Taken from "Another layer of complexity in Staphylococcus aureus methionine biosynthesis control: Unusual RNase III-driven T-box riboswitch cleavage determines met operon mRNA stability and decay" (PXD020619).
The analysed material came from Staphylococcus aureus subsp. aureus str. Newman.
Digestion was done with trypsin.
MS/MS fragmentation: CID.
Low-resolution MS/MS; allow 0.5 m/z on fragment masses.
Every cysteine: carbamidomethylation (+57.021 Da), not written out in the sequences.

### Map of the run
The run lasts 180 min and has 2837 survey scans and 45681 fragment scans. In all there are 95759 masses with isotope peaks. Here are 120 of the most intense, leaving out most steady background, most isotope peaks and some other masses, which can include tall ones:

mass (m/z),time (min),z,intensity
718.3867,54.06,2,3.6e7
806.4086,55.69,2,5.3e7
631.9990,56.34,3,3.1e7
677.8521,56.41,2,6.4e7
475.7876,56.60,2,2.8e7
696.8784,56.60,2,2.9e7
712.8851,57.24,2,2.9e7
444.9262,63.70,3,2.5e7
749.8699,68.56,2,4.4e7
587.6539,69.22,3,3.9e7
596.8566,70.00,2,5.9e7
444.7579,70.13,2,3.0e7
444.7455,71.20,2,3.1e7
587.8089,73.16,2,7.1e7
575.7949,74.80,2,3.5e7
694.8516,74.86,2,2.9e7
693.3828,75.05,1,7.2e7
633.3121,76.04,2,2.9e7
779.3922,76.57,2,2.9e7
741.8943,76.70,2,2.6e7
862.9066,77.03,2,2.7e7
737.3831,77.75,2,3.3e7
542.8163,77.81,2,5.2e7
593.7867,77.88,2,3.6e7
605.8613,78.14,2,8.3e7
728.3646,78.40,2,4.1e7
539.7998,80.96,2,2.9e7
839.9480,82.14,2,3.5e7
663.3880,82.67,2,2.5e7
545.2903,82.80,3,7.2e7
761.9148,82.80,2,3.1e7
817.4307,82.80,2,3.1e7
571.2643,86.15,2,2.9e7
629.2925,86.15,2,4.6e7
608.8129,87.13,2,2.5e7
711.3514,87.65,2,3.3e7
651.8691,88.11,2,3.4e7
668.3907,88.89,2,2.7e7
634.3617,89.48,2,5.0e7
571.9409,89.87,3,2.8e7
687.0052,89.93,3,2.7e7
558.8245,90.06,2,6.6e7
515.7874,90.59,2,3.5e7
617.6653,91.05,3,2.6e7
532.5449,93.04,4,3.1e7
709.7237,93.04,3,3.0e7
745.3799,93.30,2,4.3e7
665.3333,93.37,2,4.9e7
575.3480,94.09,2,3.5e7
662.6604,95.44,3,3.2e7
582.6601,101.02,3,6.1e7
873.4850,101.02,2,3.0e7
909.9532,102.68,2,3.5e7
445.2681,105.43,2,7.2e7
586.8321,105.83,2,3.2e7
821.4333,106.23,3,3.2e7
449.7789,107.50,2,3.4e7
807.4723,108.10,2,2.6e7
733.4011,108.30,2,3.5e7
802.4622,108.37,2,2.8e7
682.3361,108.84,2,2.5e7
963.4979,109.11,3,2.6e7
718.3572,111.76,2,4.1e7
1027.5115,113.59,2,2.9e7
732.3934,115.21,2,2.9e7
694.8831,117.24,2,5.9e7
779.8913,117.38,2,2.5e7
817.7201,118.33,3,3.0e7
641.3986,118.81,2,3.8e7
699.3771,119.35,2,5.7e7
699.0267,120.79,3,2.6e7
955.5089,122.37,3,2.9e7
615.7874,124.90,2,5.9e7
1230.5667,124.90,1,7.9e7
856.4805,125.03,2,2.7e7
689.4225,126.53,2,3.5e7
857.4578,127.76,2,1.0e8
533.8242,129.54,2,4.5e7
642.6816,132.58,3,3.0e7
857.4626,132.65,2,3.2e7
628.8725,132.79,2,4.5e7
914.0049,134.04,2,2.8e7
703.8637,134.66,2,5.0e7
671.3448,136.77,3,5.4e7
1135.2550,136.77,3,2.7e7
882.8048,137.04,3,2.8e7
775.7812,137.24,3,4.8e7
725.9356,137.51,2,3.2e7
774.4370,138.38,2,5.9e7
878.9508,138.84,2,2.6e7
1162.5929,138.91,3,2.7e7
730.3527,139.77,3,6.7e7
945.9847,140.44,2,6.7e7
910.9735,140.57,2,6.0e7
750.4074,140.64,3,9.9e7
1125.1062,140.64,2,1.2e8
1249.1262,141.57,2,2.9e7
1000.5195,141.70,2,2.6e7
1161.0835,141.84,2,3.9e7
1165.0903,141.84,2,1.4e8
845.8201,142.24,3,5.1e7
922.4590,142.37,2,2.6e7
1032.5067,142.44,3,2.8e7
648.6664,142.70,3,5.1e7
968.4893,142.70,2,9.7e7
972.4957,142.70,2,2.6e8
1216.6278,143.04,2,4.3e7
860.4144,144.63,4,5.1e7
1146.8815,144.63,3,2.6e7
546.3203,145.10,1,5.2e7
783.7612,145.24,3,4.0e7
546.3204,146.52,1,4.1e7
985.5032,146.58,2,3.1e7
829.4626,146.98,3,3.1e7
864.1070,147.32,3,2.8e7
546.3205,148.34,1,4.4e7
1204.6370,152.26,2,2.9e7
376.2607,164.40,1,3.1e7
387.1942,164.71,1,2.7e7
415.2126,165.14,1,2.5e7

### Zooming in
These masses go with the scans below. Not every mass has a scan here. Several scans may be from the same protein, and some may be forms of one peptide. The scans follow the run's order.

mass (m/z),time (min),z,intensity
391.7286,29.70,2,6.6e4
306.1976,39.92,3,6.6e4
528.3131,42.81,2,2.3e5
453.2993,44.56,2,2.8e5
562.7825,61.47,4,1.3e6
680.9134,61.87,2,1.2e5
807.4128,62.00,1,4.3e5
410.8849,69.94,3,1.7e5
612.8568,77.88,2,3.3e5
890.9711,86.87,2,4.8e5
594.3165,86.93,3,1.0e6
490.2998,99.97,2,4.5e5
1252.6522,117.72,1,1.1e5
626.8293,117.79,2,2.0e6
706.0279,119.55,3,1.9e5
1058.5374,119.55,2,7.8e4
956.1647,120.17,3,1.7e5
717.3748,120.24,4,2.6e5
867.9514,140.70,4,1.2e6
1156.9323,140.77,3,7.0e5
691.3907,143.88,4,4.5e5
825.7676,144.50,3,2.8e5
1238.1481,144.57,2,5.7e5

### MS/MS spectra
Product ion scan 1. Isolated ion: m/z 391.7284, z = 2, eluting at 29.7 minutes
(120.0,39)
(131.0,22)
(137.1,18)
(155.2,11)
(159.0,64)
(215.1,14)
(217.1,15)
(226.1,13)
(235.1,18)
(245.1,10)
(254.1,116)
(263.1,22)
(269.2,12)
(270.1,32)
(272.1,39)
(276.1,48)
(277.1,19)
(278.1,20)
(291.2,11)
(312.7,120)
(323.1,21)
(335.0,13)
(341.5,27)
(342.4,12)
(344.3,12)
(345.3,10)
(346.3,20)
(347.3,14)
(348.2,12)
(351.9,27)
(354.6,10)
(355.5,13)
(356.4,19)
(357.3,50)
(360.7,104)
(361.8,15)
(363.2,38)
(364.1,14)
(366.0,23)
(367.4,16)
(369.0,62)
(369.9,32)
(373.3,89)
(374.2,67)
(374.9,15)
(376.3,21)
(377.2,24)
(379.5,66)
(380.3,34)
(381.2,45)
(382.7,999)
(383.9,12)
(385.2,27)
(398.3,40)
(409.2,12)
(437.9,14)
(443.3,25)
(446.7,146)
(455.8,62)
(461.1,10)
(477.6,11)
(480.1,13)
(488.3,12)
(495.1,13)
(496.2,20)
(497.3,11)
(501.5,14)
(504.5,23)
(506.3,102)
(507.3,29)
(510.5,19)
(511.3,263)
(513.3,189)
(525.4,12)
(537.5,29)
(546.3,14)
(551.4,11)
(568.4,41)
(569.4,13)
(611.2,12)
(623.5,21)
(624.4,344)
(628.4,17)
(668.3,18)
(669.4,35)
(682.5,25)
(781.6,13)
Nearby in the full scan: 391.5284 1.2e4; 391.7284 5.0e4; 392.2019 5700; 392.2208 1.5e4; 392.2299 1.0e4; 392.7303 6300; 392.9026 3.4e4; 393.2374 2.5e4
Top hit: GTLIQDK[Label:13C(6)15N(2)] - 99%
Fragment assignments:
270.1: y2+
398.3: y3+
511.3: y4+
624.4: y5+
312.7: y5++
159.0: b2+
272.1: b3+
385.2: b4+
513.3: b5+
381.2: y3-NH3+
254.1: b3-H2O+
496.2: b5-NH3+
131.0: a2+
357.3: a4+
382.7: prec-H2O++

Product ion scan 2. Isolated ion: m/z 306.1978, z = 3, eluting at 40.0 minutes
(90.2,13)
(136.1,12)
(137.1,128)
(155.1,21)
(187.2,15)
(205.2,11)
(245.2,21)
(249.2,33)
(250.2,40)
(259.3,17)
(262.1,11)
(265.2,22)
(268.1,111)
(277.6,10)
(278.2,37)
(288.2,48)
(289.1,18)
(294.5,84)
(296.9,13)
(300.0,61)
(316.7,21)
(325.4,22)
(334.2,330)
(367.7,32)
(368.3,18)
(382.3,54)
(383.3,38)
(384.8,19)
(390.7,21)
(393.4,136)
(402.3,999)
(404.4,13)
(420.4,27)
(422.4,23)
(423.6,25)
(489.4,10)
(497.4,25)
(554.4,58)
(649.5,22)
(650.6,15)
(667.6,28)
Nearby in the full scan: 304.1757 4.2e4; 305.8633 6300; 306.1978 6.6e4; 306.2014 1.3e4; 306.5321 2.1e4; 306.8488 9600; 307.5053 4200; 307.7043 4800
Top hit: LK[Label:13C(6)15N(2)]LGDNIK[Label:13C(6)15N(2)] - 99%
Fragment assignments:
155.1: y1+
382.3: y3+
497.4: y4+
249.2: y4++
554.4: y5+
667.6: y6+
334.2: y6++
402.3: y7++
420.4: b4+
649.5: b6+
137.1: y1-H2O+
393.4: y7-H2O++
268.1: y2+ or b5++

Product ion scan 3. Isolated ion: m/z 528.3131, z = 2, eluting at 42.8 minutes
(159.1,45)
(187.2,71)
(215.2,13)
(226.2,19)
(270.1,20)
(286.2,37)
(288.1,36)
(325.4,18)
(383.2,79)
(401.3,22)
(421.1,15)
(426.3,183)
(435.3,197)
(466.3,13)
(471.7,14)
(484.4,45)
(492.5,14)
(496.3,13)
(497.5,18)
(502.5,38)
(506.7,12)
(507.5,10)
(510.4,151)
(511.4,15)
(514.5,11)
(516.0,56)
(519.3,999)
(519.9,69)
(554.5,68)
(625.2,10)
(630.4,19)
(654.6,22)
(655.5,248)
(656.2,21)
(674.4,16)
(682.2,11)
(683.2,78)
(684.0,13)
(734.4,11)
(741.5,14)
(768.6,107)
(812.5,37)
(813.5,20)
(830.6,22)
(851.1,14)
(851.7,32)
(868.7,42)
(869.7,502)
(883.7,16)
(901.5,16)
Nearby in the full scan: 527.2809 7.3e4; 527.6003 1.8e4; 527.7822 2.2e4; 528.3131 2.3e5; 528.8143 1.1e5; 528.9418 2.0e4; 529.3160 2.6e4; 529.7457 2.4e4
Top hit: SVTLTQTVAK[Label:13C(6)15N(2)] - 99%
Fragment assignments:
426.3: y4+
554.5: y5+
655.5: y6+
768.6: y7+
869.7: y8+
435.3: y8++
187.2: b2+
288.1: b3+
401.3: b4+
502.5: b5+
630.4: b6+
830.6: b8+
851.7: y8-H2O+
270.1: b3-H2O+
383.2: b4-H2O+
484.4: b5-H2O+
812.5: b8-H2O+
159.1: a2+
519.3: prec-H2O++

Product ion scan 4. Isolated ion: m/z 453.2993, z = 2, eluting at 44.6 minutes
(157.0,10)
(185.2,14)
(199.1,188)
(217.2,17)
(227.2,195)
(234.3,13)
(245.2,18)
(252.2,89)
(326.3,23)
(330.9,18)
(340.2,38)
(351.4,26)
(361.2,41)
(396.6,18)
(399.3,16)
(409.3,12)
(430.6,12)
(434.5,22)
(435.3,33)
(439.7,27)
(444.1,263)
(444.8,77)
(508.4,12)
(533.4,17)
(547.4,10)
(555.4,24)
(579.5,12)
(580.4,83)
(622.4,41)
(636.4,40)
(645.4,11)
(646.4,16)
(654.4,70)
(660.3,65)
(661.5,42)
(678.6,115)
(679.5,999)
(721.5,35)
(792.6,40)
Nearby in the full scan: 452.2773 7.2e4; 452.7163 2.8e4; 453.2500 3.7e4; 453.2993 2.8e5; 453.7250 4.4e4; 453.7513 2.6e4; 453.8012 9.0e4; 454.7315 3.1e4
Top hit: IIVQTVPK[Label:13C(6)15N(2)] - 99%
Fragment assignments:
252.2: y2+
351.4: y3+
580.4: y5+
679.5: y6+
340.2: y6++
792.6: y7+
227.2: b2+
326.3: b3+
555.4: b5+
654.4: b6+
434.5: y4-H2O+
435.3: y4-NH3+
636.4: b6-H2O+
199.1: a2+
444.1: prec-H2O++

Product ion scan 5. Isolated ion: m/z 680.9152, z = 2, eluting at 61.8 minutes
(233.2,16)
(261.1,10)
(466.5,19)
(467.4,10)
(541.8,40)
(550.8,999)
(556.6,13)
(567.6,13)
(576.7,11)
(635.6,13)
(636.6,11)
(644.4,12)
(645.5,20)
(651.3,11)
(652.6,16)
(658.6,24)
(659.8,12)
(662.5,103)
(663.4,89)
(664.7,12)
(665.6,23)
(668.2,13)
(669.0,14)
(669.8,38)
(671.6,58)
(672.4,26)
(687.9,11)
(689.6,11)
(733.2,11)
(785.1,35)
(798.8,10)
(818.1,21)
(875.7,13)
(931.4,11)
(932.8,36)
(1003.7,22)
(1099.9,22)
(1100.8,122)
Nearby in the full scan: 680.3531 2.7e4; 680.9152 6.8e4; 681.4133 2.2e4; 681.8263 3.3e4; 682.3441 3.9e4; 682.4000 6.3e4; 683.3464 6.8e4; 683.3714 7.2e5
Top hit: FIPAGSVVLEGK[Label:13C(6)15N(2)]K[Label:13C(6)15N(2)] - 60%
Fragment assignments:
932.8: y9+
1003.7: y10+
1100.8: y11+
550.8: y11++
671.6: y6-H2O+
541.8: y11-H2O++

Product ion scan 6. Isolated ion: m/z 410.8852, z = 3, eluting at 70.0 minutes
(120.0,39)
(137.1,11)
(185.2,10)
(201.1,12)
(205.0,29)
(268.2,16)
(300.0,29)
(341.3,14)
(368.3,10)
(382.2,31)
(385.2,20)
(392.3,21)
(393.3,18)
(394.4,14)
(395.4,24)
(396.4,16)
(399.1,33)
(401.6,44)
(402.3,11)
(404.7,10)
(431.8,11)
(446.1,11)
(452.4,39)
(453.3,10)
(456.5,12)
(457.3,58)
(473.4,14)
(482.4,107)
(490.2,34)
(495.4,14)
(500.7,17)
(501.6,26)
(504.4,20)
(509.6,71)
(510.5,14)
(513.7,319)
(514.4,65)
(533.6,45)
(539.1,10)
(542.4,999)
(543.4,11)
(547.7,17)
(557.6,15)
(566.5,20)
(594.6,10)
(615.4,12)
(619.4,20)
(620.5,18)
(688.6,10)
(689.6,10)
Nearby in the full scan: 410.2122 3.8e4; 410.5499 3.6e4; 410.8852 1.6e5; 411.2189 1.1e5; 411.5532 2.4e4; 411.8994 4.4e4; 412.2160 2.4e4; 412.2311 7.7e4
Top hit: FGIR[Label:13C(6)15N(4)]DQYWK[Label:13C(6)15N(2)] - 99%
Fragment assignments:
504.4: y3+
457.3: y6++
513.7: y7++
542.4: y8++
205.0: b2+

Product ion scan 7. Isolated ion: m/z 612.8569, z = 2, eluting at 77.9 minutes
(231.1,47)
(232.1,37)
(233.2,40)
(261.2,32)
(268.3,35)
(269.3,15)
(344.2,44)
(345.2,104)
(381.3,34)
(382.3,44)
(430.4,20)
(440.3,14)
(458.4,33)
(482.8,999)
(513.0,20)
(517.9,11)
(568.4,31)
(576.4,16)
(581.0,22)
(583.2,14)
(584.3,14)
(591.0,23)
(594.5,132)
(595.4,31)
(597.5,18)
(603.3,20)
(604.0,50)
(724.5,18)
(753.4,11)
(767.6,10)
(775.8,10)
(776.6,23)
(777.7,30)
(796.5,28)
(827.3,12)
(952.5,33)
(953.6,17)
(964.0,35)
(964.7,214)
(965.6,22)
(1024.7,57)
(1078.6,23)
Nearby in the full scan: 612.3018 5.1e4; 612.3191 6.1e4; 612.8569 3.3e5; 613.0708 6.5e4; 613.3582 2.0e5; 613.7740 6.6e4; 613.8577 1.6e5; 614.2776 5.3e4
Top hit: unknown

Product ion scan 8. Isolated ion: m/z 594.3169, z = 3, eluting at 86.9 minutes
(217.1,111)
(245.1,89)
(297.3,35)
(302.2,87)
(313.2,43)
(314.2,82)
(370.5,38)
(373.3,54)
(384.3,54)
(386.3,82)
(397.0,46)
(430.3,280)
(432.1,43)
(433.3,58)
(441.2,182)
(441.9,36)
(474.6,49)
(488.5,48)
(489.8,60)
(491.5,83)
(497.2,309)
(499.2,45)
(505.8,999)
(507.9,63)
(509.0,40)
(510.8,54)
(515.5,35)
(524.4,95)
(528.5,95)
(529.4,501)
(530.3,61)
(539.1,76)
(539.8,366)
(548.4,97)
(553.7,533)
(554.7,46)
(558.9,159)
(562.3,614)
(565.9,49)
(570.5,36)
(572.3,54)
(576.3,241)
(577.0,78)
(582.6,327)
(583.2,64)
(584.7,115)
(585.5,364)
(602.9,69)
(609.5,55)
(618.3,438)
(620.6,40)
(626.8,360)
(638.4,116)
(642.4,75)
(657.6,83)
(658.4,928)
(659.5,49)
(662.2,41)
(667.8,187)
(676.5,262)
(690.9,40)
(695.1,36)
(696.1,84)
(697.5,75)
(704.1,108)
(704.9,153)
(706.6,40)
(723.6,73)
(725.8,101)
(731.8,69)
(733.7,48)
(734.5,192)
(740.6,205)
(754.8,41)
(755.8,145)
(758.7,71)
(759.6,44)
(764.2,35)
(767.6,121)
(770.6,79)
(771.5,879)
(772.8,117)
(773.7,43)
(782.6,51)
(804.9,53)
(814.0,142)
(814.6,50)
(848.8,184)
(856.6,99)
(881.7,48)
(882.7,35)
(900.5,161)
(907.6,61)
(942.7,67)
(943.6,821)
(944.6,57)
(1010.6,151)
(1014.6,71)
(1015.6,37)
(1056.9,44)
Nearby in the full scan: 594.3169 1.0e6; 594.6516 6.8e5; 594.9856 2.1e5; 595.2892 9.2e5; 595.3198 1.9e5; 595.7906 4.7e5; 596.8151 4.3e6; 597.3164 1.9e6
Top hit: FR[Label:13C(6)15N(4)]PINENELEVGAFK[Label:13C(6)15N(2)] - 99%
Fragment assignments:
302.2: y2+
373.3: y3+
430.3: y4+
529.4: y5+
658.4: y6+
771.5: y7+
386.3: y7++
900.5: y8+
1014.6: y9+
507.9: y9++
572.3: y10++
734.5: y13++
314.2: b2+
524.4: b4+
638.4: b5+
767.6: b6+
441.2: b7++
1010.6: b8+
505.8: b8++
562.3: b9++
626.8: b10++
676.5: b11++
704.9: b12++
740.6: b13++
814.0: b14++
696.1: b12-H2O++
530.3: y5+ isotope
659.5: y6+ isotope
1015.6: y9+ isotope

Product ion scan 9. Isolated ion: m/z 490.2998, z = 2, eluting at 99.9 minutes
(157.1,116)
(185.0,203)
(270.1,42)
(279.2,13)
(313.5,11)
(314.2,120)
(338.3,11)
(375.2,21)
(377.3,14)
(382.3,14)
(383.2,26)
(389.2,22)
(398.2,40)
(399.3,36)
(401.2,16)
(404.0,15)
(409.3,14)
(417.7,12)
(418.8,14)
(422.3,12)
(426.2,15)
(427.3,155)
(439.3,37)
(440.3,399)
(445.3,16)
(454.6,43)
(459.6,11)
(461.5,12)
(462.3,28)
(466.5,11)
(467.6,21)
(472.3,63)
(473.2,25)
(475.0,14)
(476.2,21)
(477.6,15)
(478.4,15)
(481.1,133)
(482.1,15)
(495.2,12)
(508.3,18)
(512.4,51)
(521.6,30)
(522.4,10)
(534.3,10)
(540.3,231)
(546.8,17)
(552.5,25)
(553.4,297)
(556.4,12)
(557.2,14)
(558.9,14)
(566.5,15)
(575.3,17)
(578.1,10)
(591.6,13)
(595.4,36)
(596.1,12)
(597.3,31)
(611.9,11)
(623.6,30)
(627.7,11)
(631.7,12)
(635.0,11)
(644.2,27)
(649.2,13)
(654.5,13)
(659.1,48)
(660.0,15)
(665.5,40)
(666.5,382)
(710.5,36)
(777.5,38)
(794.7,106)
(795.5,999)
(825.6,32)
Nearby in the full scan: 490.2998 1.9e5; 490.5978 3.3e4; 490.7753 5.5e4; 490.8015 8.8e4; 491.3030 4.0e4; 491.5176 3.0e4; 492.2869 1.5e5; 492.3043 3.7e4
Top hit: ALEILGLDK[Label:13C(6)15N(2)] - 99%
Fragment assignments:
270.1: y2+
383.2: y3+
440.3: y4+
553.4: y5+
666.5: y6+
795.5: y7+
398.2: y7++
185.0: b2+
314.2: b3+
427.3: b4+
540.3: b5+
597.3: b6+
710.5: b7+
825.6: b8+
777.5: y7-H2O+
157.1: a2+
512.4: a5+
481.1: prec-H2O++

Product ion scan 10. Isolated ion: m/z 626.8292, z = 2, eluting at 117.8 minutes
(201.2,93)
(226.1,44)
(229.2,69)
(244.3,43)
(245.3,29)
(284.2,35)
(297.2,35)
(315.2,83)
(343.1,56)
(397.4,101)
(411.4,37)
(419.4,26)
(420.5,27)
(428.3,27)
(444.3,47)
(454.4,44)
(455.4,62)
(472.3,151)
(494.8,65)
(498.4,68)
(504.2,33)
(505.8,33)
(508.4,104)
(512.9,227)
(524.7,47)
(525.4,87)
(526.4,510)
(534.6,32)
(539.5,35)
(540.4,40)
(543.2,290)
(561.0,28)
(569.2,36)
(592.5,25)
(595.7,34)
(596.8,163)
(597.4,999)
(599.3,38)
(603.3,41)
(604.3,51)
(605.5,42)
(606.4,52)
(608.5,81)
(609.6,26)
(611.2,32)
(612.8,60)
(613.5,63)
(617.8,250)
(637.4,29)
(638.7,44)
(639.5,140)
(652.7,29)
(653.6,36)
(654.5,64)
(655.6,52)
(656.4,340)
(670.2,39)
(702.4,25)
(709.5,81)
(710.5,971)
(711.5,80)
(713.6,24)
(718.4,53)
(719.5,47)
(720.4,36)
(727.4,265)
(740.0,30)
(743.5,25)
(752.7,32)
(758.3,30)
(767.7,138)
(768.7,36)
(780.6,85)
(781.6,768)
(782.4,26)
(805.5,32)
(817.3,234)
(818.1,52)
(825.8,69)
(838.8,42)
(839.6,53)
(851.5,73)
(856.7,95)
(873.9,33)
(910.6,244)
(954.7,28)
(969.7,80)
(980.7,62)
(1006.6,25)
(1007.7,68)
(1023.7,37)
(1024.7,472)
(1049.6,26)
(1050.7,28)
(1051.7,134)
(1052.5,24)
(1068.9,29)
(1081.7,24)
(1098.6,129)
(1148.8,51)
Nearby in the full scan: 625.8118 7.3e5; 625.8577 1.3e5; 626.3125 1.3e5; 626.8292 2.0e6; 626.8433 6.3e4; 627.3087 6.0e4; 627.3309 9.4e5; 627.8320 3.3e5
Top hit: DLNEAIAELEK[Label:13C(6)15N(2)] - 99%
Fragment assignments:
284.2: y2+
397.4: y3+
526.4: y4+
597.4: y5+
710.5: y6+
781.6: y7+
910.6: y8+
1024.7: y9+
512.9: y9++
229.2: b2+
472.3: b4+
543.2: b5+
656.4: b6+
727.4: b7+
969.7: b9+
1098.6: b10+
508.4: y4-H2O+
525.4: b5-H2O+
639.5: b6-NH3+
709.5: b7-H2O+
839.6: b8-NH3+
201.2: a2+
315.2: a3+
444.3: a4+
617.8: prec-H2O++
711.5: y6+ isotope

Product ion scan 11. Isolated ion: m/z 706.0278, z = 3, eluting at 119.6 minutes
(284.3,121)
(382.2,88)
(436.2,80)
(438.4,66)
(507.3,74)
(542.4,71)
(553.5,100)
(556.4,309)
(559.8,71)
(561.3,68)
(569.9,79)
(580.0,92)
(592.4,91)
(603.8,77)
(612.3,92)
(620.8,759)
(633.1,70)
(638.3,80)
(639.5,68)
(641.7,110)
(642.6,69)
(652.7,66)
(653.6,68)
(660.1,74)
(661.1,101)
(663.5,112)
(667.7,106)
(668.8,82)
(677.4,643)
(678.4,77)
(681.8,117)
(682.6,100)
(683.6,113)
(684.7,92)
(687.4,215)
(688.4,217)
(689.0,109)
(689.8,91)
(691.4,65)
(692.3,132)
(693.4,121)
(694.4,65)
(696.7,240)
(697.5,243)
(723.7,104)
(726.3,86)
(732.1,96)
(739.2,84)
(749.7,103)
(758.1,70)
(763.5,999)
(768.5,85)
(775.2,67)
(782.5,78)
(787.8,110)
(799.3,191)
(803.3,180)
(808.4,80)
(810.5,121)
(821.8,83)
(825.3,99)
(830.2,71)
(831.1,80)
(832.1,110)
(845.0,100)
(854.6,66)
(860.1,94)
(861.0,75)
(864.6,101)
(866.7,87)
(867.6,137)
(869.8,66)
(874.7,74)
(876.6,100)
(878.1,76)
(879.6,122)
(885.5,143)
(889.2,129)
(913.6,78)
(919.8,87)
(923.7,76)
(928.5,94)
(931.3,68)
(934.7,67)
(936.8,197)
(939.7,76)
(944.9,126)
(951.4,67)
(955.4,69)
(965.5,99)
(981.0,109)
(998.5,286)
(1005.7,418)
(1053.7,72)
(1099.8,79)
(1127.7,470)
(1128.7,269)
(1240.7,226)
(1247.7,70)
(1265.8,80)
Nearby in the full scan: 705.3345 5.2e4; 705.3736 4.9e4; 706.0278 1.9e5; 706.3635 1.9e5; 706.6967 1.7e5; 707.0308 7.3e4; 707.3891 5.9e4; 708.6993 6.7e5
Top hit: HDFNQQDLIEIPIVYGSK - 99%
Fragment assignments:
553.5: y5+
763.5: y7+
876.6: y8+
1005.7: y9+
885.5: b7+
998.5: b8+
556.4: b9++
1240.7: b10+
620.8: b10++
677.4: b11++
782.5: b13++
832.1: b14++
913.6: b15++
382.2: b3-H2O+

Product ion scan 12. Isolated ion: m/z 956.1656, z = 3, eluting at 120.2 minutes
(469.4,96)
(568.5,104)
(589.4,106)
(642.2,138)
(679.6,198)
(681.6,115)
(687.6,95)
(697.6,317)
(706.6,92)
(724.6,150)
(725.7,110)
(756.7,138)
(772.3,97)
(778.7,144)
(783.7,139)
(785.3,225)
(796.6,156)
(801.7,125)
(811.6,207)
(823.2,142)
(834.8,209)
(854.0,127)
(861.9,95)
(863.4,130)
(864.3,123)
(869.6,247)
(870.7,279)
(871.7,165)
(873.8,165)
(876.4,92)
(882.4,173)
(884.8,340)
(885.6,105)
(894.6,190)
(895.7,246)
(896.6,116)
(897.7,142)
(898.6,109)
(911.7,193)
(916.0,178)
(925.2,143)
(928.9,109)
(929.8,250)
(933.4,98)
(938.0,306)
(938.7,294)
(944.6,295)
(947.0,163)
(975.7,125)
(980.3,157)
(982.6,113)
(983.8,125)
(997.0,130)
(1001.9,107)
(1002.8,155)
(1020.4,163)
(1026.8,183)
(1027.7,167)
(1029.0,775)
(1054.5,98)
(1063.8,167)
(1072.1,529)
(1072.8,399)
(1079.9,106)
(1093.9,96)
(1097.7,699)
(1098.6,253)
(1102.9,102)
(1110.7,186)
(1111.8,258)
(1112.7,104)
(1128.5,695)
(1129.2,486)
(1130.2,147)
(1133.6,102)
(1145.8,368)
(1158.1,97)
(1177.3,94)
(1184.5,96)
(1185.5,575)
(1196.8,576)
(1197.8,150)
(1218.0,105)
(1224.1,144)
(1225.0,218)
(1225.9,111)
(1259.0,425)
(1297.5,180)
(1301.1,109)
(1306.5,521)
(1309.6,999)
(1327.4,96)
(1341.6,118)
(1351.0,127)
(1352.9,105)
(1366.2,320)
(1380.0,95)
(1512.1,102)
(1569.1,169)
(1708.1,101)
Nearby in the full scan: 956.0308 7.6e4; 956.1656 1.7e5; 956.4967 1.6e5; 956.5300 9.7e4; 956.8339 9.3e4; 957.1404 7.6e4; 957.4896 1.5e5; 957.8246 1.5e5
Top hit: K[Label:13C(6)15N(2)]LTFIISPQWFTNHGLTNQNFDAR[Label:13C(6)15N(4)] - 99%
Fragment assignments:
1145.8: y10+
823.2: y14++
916.0: y15++
980.3: y16++
1029.0: y17++
1072.1: y18++
1128.5: y19++
1185.5: y20++
1259.0: y21++
1309.6: y22++
724.6: b6+
811.6: b7+
997.0: b17++
1054.5: b18++
1306.5: b22++
1341.6: b23++

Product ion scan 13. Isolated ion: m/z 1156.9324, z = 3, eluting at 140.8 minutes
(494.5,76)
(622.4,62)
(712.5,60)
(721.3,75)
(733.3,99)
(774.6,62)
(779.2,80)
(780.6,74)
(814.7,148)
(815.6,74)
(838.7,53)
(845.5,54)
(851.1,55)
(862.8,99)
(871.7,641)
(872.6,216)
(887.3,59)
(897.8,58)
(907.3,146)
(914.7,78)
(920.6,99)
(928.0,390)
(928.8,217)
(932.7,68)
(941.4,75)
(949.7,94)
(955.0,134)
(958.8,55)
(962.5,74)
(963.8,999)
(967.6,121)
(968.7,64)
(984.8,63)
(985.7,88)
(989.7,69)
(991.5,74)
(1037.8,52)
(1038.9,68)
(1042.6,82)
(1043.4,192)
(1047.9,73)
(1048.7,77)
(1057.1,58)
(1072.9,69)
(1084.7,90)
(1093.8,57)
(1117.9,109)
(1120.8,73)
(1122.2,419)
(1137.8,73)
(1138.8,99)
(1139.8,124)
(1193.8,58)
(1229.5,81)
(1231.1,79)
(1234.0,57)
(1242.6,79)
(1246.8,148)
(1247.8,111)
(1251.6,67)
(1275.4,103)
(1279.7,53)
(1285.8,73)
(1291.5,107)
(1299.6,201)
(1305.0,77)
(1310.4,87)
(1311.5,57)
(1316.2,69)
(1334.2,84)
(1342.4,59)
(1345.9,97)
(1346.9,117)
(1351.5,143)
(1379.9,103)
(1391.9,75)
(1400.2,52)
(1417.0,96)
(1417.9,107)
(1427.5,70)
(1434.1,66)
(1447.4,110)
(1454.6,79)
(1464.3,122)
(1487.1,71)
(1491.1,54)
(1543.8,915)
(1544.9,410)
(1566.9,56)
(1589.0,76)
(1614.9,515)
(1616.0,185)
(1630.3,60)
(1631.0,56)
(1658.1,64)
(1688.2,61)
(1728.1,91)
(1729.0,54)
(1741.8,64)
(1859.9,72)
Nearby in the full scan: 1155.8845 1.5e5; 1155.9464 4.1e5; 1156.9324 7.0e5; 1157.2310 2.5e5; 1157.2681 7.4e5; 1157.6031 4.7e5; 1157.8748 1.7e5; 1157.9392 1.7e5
Top hit: SK[Label:13C(6)15N(2)]LDFLANAPHQGVAALIAPYEYADFDQFLK[Label:13C(6)15N(2)] - 90%
Fragment assignments:
920.6: y7+
991.5: y8+
1543.8: y12+
1614.9: y13+
1728.1: y14+
1566.9: y28++
712.5: b6+
871.7: b17++
928.0: b18++
963.8: b19++
1093.8: b21++
1275.4: b24++
1658.1: b30++
1122.2: y30-H2O+++
1084.7: b21-H2O++
955.0: b19-NH3++ or b19-H2O++
1544.9: y12+ isotope
1616.0: y13+ isotope
1729.0: y14+ isotope

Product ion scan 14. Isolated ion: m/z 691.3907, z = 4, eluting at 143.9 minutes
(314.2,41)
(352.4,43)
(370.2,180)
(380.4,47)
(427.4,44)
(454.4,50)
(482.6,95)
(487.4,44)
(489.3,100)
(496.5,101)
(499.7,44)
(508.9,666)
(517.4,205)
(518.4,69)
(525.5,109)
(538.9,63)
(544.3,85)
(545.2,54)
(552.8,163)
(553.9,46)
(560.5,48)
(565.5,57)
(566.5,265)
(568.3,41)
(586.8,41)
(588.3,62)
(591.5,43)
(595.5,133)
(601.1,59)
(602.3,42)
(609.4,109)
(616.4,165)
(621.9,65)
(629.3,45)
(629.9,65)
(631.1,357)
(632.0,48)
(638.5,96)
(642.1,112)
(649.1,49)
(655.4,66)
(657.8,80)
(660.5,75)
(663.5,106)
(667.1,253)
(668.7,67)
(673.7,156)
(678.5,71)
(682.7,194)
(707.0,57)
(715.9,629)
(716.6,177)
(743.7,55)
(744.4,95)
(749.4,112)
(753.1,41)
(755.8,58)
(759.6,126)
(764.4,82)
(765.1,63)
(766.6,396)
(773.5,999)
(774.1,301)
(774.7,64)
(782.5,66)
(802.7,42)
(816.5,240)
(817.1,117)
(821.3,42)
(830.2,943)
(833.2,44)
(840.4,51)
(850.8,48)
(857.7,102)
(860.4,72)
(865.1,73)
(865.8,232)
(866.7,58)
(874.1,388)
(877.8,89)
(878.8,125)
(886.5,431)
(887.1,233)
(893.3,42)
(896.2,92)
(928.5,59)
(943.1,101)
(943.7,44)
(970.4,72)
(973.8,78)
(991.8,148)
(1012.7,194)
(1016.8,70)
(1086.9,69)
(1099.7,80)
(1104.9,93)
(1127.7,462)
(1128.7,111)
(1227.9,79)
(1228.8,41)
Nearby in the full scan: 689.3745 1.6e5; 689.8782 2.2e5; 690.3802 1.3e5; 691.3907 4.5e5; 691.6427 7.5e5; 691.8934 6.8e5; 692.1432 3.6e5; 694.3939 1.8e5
Top hit: EK[Label:13C(6)15N(2)]EGLLTVLILDGLEDPHNLGSILR[Label:13C(6)15N(4)] - 99%
Fragment assignments:
782.5: y7+
508.9: y9++
566.5: y10++
631.1: y11++
715.9: y13++
773.5: y14++
830.2: y15++
886.5: y16++
943.1: y17++
1099.7: y20++
496.5: b9++
552.8: b10++
609.4: b11++
667.1: b12++
816.5: b15++
874.1: b16++
764.4: y7-H2O+ or y14-H2O++
878.8: y24+++ or b8+
1104.9: b20++ or b10+

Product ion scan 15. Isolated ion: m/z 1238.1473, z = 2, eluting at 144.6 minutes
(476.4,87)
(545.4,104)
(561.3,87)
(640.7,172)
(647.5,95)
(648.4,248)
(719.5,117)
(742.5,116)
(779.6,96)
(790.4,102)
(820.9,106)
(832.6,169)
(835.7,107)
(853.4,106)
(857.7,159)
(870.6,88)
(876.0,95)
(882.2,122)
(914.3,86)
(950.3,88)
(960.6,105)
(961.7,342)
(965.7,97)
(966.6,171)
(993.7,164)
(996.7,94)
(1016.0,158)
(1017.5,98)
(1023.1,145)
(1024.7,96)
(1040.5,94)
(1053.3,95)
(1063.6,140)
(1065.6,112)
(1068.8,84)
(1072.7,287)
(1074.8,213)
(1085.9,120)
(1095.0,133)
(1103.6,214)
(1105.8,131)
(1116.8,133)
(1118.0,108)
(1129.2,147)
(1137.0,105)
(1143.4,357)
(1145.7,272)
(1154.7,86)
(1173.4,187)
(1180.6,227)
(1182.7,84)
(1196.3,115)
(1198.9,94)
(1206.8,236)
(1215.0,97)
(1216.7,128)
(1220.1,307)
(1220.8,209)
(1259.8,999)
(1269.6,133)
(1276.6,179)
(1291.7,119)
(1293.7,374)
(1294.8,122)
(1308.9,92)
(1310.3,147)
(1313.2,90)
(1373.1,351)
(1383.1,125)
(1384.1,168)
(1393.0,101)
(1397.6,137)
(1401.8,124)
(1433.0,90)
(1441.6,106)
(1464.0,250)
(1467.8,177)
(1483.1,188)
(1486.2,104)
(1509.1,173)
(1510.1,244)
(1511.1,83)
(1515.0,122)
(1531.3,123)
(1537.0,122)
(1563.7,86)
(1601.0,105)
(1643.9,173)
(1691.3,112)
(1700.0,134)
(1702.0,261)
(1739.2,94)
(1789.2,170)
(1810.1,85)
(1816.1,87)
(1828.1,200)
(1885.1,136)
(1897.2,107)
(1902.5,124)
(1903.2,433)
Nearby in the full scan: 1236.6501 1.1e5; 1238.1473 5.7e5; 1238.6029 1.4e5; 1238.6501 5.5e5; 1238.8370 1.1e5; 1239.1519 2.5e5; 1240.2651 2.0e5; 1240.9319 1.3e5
Top hit: AFLLGAGGSTDLINAIELASQYDK[Label:13C(6)15N(2)] - 99%
Fragment assignments:
561.3: y4+
648.4: y5+
719.5: y6+
832.6: y7+
961.7: y8+
1074.8: y9+
1145.7: y10+
1259.8: y11+
1373.1: y12+
1601.0: y14+
1702.0: y15+
1789.2: y16+
1903.2: y18+
1072.7: y21++
1103.6: b12+
1216.7: b13+
1401.8: b15+
1515.0: b16+
1643.9: b17+
1828.1: b19+
1885.1: y18-H2O+
857.7: b10-H2O+
1810.1: b19-H2O+
1897.2: b20-H2O+

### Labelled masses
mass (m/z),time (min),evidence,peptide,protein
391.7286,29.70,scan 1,GTLIQDK[Label:13C(6)15N(2)],dltD
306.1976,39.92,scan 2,LK[Label:13C(6)15N(2)]LGDNIK[Label:13C(6)15N(2)],Uncharacterized protein (A0A0H3K7J3)
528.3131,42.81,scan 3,SVTLTQTVAK[Label:13C(6)15N(2)],NWMN_0494 (or a close relative)
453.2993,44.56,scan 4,IIVQTVPK[Label:13C(6)15N(2)],NWMN_0494 (or a close relative)
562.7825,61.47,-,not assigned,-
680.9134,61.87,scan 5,FIPAGSVVLEGK[Label:13C(6)15N(2)]K[Label:13C(6)15N(2)] (uncertain),"Uncharacterized protein (A0A0H3K7J3), if the peptide is right"
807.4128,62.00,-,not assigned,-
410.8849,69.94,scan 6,FGIR[Label:13C(6)15N(4)]DQYWK[Label:13C(6)15N(2)],dltD
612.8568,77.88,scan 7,not assigned,-
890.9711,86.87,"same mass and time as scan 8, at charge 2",FR[Label:13C(6)15N(4)]PINENELEVGAFK[Label:13C(6)15N(2)],Uncharacterized protein (A0A0H3K7J3)
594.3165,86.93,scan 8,FR[Label:13C(6)15N(4)]PINENELEVGAFK[Label:13C(6)15N(2)],Uncharacterized protein (A0A0H3K7J3)
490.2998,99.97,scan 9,ALEILGLDK[Label:13C(6)15N(2)],nagD
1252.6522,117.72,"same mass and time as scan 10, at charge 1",DLNEAIAELEK[Label:13C(6)15N(2)],nagD
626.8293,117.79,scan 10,DLNEAIAELEK[Label:13C(6)15N(2)],nagD
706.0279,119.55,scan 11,HDFNQQDLIEIPIVYGSK,Uncharacterized protein (A0A0H3K7J3)
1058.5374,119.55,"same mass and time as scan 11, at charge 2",HDFNQQDLIEIPIVYGSK,Uncharacterized protein (A0A0H3K7J3)
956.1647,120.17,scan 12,K[Label:13C(6)15N(2)]LTFIISPQWFTNHGLTNQNFDAR[Label:13C(6)15N(4)],dltD
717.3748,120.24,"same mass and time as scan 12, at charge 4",K[Label:13C(6)15N(2)]LTFIISPQWFTNHGLTNQNFDAR[Label:13C(6)15N(4)],dltD
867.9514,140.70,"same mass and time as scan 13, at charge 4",SK[Label:13C(6)15N(2)]LDFLANAPHQGVAALIAPYEYADFDQFLK[Label:13C(6)15N(2)],NWMN_0494 (or a close relative)
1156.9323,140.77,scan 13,SK[Label:13C(6)15N(2)]LDFLANAPHQGVAALIAPYEYADFDQFLK[Label:13C(6)15N(2)],NWMN_0494 (or a close relative)
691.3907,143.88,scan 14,EK[Label:13C(6)15N(2)]EGLLTVLILDGLEDPHNLGSILR[Label:13C(6)15N(4)],NWMN_0494
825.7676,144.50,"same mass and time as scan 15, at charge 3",AFLLGAGGSTDLINAIELASQYDK[Label:13C(6)15N(2)],dltD
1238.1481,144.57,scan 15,AFLLGAGGSTDLINAIELASQYDK[Label:13C(6)15N(2)],dltD

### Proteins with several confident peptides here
- Scans 1, 6, 12 and 15: 4 peptides of Protein DltD (dltD, A0A0H3K6Z5). These scans cover residues 50-56, 93-116, 121-144 and 256-264 of its 391 residues.
- Scans 2, 8 and 11: 3 peptides of Uncharacterized protein (NWMN_0685, A0A0H3K7J3). These scans cover residues 87-104 and 209-231 of its 236 residues. Scan 5 may belong here too.
- Scans 3, 4, 13 and 14: 4 peptides of Putative TrmH family tRNA/rRNA methyltransferase (NWMN_0494, Q9AGT0). These scans cover residues 48-86, 90-114 and 131-140 of its 248 residues. 3 of the peptides could also come from a close relative.
- Scans 9 and 10: 2 peptides of Acid sugar phosphatase (nagD, Q99VE8). These scans cover residues 191-199 and 249-259 of its 259 residues.